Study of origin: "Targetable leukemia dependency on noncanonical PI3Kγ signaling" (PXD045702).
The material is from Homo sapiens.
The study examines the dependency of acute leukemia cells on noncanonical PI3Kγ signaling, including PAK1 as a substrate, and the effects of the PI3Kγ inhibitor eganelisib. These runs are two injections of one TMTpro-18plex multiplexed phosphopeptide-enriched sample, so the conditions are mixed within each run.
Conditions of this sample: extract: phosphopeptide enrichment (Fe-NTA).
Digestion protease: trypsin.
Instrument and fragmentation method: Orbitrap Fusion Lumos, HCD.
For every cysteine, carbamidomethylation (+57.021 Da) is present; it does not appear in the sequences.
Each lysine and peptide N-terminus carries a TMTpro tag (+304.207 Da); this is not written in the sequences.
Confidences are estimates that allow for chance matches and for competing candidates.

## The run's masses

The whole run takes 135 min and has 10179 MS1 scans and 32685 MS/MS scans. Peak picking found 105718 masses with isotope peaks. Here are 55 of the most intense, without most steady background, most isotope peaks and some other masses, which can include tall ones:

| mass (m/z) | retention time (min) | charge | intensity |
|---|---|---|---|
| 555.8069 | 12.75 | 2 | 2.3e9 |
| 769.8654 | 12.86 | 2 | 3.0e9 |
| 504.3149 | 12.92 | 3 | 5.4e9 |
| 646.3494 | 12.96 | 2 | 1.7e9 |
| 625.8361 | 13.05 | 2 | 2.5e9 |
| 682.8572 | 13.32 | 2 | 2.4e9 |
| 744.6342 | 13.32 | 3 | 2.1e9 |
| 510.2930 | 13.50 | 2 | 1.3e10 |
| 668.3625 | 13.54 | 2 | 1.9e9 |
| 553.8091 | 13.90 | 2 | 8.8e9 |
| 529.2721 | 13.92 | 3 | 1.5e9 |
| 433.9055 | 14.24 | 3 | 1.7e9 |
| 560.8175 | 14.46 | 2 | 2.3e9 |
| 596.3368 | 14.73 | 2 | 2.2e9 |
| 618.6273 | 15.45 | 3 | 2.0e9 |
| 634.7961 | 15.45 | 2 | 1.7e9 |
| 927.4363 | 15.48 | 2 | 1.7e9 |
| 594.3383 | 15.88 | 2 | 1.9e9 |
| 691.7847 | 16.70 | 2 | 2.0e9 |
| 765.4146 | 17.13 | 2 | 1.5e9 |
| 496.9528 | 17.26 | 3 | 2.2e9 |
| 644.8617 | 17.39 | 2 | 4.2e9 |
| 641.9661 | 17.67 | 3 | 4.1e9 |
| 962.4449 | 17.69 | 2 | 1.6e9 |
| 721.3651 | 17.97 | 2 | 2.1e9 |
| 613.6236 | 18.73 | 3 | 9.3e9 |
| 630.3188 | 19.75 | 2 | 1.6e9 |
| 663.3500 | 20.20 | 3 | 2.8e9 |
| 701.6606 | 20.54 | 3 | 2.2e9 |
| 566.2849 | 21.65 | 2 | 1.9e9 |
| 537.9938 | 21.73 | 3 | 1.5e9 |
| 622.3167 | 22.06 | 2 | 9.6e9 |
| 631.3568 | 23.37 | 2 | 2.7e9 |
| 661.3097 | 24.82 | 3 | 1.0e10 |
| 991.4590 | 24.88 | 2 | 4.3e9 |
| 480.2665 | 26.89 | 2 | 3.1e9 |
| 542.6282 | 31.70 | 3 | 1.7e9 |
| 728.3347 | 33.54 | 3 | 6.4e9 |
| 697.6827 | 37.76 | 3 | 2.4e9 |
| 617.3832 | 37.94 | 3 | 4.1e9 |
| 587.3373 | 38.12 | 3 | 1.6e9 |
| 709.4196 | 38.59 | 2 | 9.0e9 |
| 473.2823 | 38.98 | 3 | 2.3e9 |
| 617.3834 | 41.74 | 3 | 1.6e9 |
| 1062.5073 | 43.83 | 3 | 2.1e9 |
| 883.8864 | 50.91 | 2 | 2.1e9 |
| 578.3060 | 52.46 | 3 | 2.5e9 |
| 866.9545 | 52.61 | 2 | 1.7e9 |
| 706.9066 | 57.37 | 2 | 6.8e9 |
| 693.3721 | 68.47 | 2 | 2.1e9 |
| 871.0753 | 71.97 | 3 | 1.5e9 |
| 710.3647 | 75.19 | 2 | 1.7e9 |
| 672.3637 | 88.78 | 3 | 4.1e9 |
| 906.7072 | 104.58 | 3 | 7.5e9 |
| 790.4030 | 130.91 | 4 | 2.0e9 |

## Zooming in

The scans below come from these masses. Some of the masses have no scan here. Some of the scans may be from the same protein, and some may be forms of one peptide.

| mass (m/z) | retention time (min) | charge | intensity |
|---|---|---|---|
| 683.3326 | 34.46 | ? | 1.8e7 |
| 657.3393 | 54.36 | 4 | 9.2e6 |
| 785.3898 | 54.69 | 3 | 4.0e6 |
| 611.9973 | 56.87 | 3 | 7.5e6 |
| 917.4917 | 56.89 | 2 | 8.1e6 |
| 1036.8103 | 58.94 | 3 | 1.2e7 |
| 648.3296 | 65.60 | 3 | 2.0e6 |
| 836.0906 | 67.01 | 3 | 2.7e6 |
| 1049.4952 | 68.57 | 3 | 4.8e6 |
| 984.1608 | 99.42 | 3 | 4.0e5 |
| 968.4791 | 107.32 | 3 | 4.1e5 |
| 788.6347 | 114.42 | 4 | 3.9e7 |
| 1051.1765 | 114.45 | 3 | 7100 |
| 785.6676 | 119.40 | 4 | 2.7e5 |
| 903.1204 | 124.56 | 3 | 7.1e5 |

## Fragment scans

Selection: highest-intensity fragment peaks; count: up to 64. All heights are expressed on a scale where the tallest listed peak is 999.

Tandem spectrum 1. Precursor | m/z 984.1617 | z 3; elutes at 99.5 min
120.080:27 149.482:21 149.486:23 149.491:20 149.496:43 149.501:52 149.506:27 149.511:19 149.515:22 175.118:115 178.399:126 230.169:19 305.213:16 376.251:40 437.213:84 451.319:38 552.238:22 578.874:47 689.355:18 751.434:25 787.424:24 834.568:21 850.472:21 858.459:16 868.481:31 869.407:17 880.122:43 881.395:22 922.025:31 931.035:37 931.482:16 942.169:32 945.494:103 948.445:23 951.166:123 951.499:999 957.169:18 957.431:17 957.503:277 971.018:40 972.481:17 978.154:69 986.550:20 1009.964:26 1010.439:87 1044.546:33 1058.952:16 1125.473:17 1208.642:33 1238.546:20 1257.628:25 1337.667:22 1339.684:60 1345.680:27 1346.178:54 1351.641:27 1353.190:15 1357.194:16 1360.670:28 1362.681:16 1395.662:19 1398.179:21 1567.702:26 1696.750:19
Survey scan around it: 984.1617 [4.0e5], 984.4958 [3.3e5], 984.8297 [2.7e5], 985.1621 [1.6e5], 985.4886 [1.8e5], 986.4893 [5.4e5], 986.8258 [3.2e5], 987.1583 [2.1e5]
Assigned peaks:
175.118 y1 +R
437.213 y3 +FD
552.238 y4 +D
881.395 y7 +LSE
1010.439 y8 +E
1125.473 y9 +D
1238.546 y10 +I
1351.641 y11 +L
1567.702 y13 +SE
1696.750 y14 +E
1058.952 y17 2+ +PRS[Phospho]
834.568 b2 +PK
971.018 b11 2+
1257.628 b16 2+
1009.964 y17-H3PO4 2+
578.874 b5-H3PO4 2+
751.434 b8-H3PO4 2+
922.025 b11-H3PO4 2+
986.550 b12-H3PO4 2+
1208.642 b16-H3PO4 2+
1339.684 b18-H3PO4 2+
951.499 p-H3PO4 3+
978.154 p-H2O 3+
120.080 imm. F
305.213 intact tag
Putative IDs:
- PKPRS[Phospho]ESELIDELSEDFDR (prob. 0.99)

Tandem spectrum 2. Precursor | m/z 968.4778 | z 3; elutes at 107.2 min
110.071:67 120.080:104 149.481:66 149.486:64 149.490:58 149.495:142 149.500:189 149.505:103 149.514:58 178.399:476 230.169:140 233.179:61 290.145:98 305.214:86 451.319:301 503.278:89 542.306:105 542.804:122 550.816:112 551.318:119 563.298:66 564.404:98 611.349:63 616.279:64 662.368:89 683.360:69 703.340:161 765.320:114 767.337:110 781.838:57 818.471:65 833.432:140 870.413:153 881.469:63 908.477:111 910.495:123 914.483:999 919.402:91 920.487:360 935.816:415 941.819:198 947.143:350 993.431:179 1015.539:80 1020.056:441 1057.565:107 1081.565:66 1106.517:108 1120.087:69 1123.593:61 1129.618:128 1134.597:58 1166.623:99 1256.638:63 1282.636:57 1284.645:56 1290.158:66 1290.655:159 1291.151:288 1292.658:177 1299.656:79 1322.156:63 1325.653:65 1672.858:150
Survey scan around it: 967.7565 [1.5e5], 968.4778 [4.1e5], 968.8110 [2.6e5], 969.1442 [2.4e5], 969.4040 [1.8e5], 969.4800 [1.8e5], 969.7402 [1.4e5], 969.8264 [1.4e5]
Assigned peaks: no assignments
Putative IDs: no reliable match

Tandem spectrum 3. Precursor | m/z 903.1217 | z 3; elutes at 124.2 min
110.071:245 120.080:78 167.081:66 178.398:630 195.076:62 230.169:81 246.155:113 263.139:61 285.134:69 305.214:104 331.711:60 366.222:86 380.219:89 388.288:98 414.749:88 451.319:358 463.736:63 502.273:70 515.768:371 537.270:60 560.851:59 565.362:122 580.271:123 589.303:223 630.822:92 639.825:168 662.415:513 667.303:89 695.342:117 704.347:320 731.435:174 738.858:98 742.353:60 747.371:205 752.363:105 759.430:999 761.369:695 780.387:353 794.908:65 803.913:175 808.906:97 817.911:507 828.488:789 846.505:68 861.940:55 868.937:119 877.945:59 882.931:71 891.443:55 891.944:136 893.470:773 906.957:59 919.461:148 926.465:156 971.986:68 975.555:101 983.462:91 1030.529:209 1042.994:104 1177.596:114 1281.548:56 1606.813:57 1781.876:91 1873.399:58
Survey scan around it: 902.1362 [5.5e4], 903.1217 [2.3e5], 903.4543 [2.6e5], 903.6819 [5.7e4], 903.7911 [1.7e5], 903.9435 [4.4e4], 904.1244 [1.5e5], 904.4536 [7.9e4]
Assigned peaks:
451.319 y1 +K
565.362 y2 +N
662.415 y3 +P
331.711 y3 2+
926.465 y5 +PS[Phospho]
463.736 y5 2+
537.270 y6 2+ +F
580.271 b2 +CD
667.303 b3 +S
780.387 b4 +L
893.470 b5 +L
1030.529 b6 +H
515.768 b6 2+
1177.596 b7 +F
589.303 b7 2+
639.825 b8 2+ +T
704.347 b9 2+ +E
761.369 b10 2+ +N
817.911 b11 2+ +L
1781.876 b12 +F
891.443 b12 2+
731.435 y4-H3PO4
366.222 y4-H3PO4 2+
828.488 y5-H3PO4
414.749 y5-H3PO4 2+
975.555 y6-H3PO4
630.822 b8-H2O 2+
695.342 b9-H2O 2+
752.363 b10-H2O 2+
808.906 b11-H2O 2+
882.931 b12-NH3 2+
285.134 internal HF
110.071 imm. H
120.080 imm. F
305.214 intact tag
Putative IDs:
- CDSLLHFTENLFPS[Phospho]PNK (prob. 0.99)

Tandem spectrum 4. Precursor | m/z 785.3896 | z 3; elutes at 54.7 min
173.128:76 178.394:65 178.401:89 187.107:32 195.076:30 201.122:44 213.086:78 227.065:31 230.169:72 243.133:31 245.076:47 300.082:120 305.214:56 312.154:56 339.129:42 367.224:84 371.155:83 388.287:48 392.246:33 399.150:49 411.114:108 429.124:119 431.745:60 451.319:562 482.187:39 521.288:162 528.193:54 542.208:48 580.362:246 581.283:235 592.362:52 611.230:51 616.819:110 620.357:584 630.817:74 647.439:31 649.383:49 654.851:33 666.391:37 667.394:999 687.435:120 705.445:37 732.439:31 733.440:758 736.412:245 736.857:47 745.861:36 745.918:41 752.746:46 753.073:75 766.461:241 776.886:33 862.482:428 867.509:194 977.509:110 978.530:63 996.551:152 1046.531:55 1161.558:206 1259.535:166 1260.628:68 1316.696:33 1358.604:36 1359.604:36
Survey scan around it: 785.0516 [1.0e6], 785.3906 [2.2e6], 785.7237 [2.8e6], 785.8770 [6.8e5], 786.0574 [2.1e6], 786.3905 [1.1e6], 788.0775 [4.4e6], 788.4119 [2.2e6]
Assigned peaks:
451.319 y1 +K
580.362 y2 +E
667.394 y3 +S
766.461 y4 +V
867.509 y5 +T
996.551 y6 +E
392.246 b1 +S
521.288 b2 +E
620.357 b3 +V
733.440 b4 +I
862.482 b5 +E
977.509 b6 +D
1259.535 b8 +S[Phospho]D
1358.604 b9 +V
649.383 y3-H2O
1046.531 b7-H3PO4
1161.558 b8-H3PO4
1260.628 b9-H3PO4
592.362 a3
705.445 a4
173.128 internal TV-CO
187.107 internal VS
201.122 internal TV
227.065 internal ED-H2O
243.133 internal IE
245.076 internal ED
305.214 intact tag
1359.604 b9 M+1
Putative IDs:
- SEVIEDS[Phospho]DVETVSEK (prob. 0.99)

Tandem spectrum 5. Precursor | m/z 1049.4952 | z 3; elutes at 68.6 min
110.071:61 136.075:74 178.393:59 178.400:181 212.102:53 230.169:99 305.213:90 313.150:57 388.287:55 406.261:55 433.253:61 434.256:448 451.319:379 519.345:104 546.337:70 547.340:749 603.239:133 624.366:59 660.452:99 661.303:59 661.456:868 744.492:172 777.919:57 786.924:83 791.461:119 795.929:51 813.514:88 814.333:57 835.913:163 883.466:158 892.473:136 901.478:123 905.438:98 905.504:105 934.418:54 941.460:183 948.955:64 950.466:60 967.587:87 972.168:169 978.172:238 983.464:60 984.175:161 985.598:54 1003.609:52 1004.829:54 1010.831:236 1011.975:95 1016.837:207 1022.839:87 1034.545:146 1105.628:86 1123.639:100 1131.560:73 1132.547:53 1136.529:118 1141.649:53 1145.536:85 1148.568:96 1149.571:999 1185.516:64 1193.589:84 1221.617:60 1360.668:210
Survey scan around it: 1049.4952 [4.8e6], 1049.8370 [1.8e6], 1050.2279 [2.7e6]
Assigned peaks:
451.319 y1 +K
661.456 y3 +PL
434.256 b1 +E
547.340 b2 +I
791.461 b4 +PF
905.504 b5 +N
1034.545 b6 +E
1149.571 b7 +D
1360.668 b9 +PN
905.438 b13 2+
948.955 b14 2+ +S
744.492 y4-H3PO4
985.598 y7-H3PO4
950.466 y15-H3PO4 2+
1131.560 b7-H2O
1132.547 b7-NH3
983.464 b15-H3PO4 2+
1011.975 b16-H3PO4 2+
406.261 a1
519.345 a2
1016.837 p-H3PO4 3+
212.102 internal PN
313.150 internal PNT
603.239 internal PFNED
661.303 internal PNPNTH
110.071 imm. H
305.213 intact tag
Putative IDs:
- EIPFNEDPNPNTHSS[Phospho]GPST[Phospho]PLK (prob. 0.70)
- EIPFNEDPNPNTHS[Phospho]SGPST[Phospho]PLK (prob. 0.20)
Too few site-determining ions to place the modification firmly.

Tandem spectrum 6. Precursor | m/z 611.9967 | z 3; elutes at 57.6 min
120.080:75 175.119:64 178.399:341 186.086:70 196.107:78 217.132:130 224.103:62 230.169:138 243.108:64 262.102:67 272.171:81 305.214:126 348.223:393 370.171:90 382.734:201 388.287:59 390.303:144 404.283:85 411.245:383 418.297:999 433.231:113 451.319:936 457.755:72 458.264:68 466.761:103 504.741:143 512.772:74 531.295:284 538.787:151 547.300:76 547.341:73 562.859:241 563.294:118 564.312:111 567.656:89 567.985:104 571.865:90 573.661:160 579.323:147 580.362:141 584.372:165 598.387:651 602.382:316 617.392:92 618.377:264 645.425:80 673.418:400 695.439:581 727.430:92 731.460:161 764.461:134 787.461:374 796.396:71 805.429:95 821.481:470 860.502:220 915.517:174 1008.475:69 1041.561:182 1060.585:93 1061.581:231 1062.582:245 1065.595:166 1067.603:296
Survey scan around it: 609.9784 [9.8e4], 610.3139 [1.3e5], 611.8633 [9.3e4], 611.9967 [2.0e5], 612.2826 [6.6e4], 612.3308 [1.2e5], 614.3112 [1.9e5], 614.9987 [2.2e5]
Assigned peaks:
451.319 y1 +K
598.387 y2 +F
695.439 y3 +P
348.223 y3 2+
418.297 b1 +L
602.382 b3 +PS
673.418 b4 +A
787.461 b5 +N
915.517 b6 +Q
764.461 y4-H3PO4
382.734 y4-H3PO4 2+
821.481 y5-H3PO4
411.245 y5-H3PO4 2+
584.372 b3-H2O
1041.561 b8-H3PO4
390.303 a1
645.425 a4
186.086 internal AN
243.108 internal NQ
370.171 internal PSAN
120.080 imm. F
305.214 intact tag
Putative IDs:
- LPSANQGS[Phospho]PFK (prob. 0.99)

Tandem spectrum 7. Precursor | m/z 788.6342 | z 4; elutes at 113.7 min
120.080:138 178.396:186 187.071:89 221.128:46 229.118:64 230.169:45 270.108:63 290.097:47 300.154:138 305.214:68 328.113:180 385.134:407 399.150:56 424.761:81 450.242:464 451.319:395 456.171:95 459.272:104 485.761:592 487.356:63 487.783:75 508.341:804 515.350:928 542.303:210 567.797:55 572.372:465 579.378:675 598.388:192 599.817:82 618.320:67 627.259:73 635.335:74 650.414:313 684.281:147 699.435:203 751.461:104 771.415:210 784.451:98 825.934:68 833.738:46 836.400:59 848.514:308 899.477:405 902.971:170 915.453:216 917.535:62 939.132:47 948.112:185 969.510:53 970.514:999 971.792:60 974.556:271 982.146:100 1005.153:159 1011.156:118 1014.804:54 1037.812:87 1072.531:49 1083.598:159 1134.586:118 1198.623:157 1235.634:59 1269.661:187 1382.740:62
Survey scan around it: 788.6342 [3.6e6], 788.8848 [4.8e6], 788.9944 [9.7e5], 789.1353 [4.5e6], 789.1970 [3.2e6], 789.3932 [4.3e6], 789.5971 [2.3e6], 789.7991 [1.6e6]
Assigned peaks:
451.319 y1 +K
508.341 y2 +G
579.378 y3 +A
650.414 y4 +A
751.461 y5 +T
848.514 y6 +P
424.761 y6 2+
1072.531 y8 +GS[Phospho]
515.350 b2 +PI
572.372 b3 +G
784.451 b5 +PD
899.477 b6 +D
970.514 b7 +A
1083.598 b8 +I
1198.623 b9 +D
1269.661 b10 +A
1382.740 b11 +L
917.535 y7-H3PO4
459.272 y7-H3PO4 2+
974.556 y8-H3PO4
487.783 y8-H3PO4 2+
1134.586 y9-H3PO4
567.797 y9-H3PO4 2+
1235.634 y10-H3PO4
618.320 y10-H3PO4 2+
836.400 y14-H3PO4 2+
487.356 a2
187.071 internal DA
229.118 internal ID
270.108 internal GPD
290.097 internal SSD
300.154 internal DAI
328.113 internal PDD
385.134 internal GPDD
399.150 internal PDDA
627.259 internal PDDAID
120.080 imm. F
305.214 intact tag
Putative IDs:
- PIGPDDAIDALSSDFTCGS[Phospho]PTAAGK (prob. 0.99)

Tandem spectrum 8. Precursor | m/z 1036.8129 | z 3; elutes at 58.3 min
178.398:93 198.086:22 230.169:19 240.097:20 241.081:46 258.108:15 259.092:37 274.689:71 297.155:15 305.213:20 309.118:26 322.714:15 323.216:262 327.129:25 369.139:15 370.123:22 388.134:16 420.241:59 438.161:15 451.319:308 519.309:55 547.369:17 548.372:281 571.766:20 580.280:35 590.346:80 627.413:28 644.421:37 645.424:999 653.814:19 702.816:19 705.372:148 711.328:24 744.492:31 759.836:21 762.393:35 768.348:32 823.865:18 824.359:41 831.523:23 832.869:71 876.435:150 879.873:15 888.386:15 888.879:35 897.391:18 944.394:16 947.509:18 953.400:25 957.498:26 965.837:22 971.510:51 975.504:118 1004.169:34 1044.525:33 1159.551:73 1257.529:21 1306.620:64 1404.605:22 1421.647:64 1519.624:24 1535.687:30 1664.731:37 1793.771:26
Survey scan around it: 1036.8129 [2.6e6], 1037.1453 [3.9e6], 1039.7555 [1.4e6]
Assigned peaks:
451.319 y1 +K
548.372 y2 +P
274.689 y2 2+
645.424 y3 +P
323.216 y3 2+
744.492 y4 +V
831.523 y5 +S
420.241 b1 +D
519.309 b2 +V
590.346 b3 +A
705.372 b4 +D
762.393 b5 +G
876.435 b6 +N
975.504 b7 +V
1257.529 b9 +S[Phospho]D
1404.605 b10 +F
1519.624 b11 +D
627.413 y3-H2O
957.498 b7-H2O
1044.525 b8-H3PO4
1159.551 b9-H3PO4
1306.620 b10-H3PO4
1421.647 b11-H3PO4
1535.687 b12-H3PO4
1664.731 b13-H3PO4
1793.771 b14-H3PO4
947.509 a7
240.097 internal EQ-H2O
241.081 internal EE-H2O
258.108 internal EQ
259.092 internal EE
370.123 internal EEE-H2O
388.134 internal EEE
305.213 intact tag
Putative IDs:
- DVADGNVS[Phospho]DFDNEEEEQSVPPK (prob. 0.99)

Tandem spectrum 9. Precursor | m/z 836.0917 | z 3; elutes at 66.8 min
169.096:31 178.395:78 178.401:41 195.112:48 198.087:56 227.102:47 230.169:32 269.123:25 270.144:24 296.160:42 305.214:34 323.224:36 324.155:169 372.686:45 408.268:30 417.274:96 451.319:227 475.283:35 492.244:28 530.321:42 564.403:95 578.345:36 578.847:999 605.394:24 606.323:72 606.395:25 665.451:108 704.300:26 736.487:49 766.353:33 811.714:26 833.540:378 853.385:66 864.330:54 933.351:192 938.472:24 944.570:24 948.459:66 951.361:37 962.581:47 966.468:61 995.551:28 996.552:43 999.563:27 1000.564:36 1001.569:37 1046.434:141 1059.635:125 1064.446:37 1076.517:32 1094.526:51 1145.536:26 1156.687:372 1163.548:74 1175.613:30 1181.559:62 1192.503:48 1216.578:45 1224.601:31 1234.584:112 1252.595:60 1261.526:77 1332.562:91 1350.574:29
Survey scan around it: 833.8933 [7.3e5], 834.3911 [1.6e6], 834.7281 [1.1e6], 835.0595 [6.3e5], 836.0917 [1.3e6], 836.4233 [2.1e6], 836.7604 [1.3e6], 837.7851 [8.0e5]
Assigned peaks:
451.319 y1 +K
564.403 y2 +L
665.451 y3 +T
736.487 y4 +A
833.540 y5 +P
417.274 y5 2+
962.581 y6 +E
1059.635 y7 +P
530.321 y7 2+
1156.687 y8 +P
578.847 y8 2+
704.300 b3 +TS[Phospho]M
864.330 b4 +C
951.361 b5 +S
1064.446 b6 +I
1192.503 b7 +Q
1350.574 b9 +SA
408.268 y5-H2O 2+
944.570 y6-H2O
475.283 b2-H3PO4
606.323 b3-H3PO4
766.353 b4-H3PO4
853.385 b5-H3PO4
933.351 b5-H2O
966.468 b6-H3PO4
1046.434 b6-H2O
1094.526 b7-H3PO4
1181.559 b8-H3PO4
1261.526 b8-H2O
1252.595 b9-H3PO4
1332.562 b9-H2O
169.096 internal AP
195.112 internal PP
227.102 internal PE
270.144 internal PAT
324.155 internal PPE
492.244 internal PPEPA
305.214 intact tag
Putative IDs:
- TS[Phospho]MCSIQSAPPEPATLK (prob. 0.80)
- T[Phospho]SMCSIQSAPPEPATLK (prob. 0.20)
Too few site-determining ions to place the modification firmly.

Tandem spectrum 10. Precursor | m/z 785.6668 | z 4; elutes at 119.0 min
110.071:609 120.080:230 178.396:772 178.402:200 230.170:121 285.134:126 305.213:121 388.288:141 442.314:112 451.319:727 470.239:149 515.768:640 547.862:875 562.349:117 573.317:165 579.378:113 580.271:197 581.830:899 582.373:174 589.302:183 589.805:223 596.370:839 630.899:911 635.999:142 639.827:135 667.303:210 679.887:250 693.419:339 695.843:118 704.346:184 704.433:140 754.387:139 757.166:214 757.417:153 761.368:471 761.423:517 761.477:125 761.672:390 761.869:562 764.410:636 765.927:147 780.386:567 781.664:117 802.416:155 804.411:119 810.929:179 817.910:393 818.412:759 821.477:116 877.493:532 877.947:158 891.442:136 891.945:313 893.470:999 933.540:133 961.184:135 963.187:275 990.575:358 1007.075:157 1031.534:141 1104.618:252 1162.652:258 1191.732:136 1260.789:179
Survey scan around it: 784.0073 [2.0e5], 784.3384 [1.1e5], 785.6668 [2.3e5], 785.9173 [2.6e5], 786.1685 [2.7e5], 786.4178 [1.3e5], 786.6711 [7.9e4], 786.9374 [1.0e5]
Relative to scan 3, this peptide measures about 432.29 Da heavier. Recurring here: that scan's b6 2+, b7 2+, b8 2+, b9 2+, b10 2+, b11 2+, b12 2+ and y1. Shifted by that mass, divided by the ion's charge: that scan's y3 2+ to 547.862 (y4 2+ here), y5 2+ to 679.887 (y6 2+ here).
Assigned peaks:
451.319 y1 +K
442.314 y2 2+ +K
547.862 y4 2+ +PN
679.887 y6 2+ +PS[Phospho]
580.271 b2 +CD
667.303 b3 +S
780.386 b4 +L
893.470 b5 +L
515.768 b6 2+ +H
589.302 b7 2+ +F
639.827 b8 2+ +T
704.346 b9 2+ +E
761.368 b10 2+ +N
817.910 b11 2+ +L
891.442 b12 2+ +F
582.373 y5-H3PO4 2+
1260.789 y6-H3PO4
630.899 y6-H3PO4 2+
704.433 y7-H3PO4 2+
285.134 internal HF
110.071 imm. H
120.080 imm. F
305.213 intact tag
589.805 b7 2+ M+1
818.412 b11 2+ M+1
Putative IDs:
- CDSLLHFTENLFPS[Phospho]PNKK (prob. 0.99)

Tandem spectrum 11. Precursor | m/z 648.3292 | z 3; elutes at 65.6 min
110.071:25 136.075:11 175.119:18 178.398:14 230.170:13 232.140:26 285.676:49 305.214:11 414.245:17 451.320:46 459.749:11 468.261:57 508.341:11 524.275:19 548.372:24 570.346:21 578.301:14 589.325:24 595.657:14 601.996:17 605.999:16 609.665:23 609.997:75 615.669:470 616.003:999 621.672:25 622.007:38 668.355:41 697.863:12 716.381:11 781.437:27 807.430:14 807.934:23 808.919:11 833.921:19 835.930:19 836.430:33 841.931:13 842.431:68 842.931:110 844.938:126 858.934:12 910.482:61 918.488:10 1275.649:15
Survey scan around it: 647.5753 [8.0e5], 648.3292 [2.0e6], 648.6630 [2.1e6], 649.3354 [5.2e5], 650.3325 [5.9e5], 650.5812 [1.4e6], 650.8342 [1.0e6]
Assigned peaks:
175.119 y1 +R
232.140 y2 +G
668.355 b3 +FSE
781.437 b4 +L
910.482 b5 +E
524.275 b6 2+ +H
1275.649 b8 +LD
716.381 b9 2+ +R
414.245 y4-H3PO4
570.346 y5-H3PO4
285.676 y5-H3PO4 2+
468.261 y8-H3PO4 2+
589.325 y10-H3PO4 2+
807.430 b11-H3PO4 2+
615.669 p-H3PO4 3+
110.071 imm. H
305.214 intact tag
616.003 p-H3PO4 3+ M+1
807.934 b11-H3PO4 2+ M+1
Putative IDs:
- FSELEHLDRLS[Phospho]GR (prob. 0.99)

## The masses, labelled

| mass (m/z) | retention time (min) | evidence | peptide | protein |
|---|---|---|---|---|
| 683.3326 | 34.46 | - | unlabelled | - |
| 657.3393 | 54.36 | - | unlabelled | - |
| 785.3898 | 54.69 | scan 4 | SEVIEDS[Phospho]DVETVSEK | ESCO2 |
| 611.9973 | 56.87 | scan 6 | LPSANQGS[Phospho]PFK | ESCO2 |
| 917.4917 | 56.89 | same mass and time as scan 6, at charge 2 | LPSANQGS[Phospho]PFK | ESCO2 |
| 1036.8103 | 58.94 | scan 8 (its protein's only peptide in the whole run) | DVADGNVS[Phospho]DFDNEEEEQSVPPK | TTI1 (rests on one peptide) |
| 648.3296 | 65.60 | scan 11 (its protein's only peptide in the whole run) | FSELEHLDRLS[Phospho]GR | TGFBR2 (rests on one peptide) |
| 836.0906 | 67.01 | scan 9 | TS[Phospho]MCSIQSAPPEPATLK (site uncertain) | CAST |
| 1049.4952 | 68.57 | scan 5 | EIPFNEDPNPNTHSS[Phospho]GPST[Phospho]PLK (site uncertain) | C2CD5 |
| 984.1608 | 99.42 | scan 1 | PKPRS[Phospho]ESELIDELSEDFDR | CAST |
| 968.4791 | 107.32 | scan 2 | unlabelled | - |
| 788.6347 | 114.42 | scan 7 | PIGPDDAIDALSSDFTCGS[Phospho]PTAAGK | CAST |
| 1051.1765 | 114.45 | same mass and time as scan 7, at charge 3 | PIGPDDAIDALSSDFTCGS[Phospho]PTAAGK | CAST |
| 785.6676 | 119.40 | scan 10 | CDSLLHFTENLFPS[Phospho]PNKK | ESCO2 |
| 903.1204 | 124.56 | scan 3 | CDSLLHFTENLFPS[Phospho]PNK | ESCO2 |

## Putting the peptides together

- Scans 1, 7 and 9: 3 peptides of Calpastatin (CAST, P20810). These scans cover residues 225-249, 360-378 and 410-426 of its 708 residues.
- Scans 3, 4, 6 and 10: 4 peptides of N-acetyltransferase ESCO2 (ESCO2, Q56NI9). These scans cover residues 16-33, 68-78 and 238-252 of its 601 residues.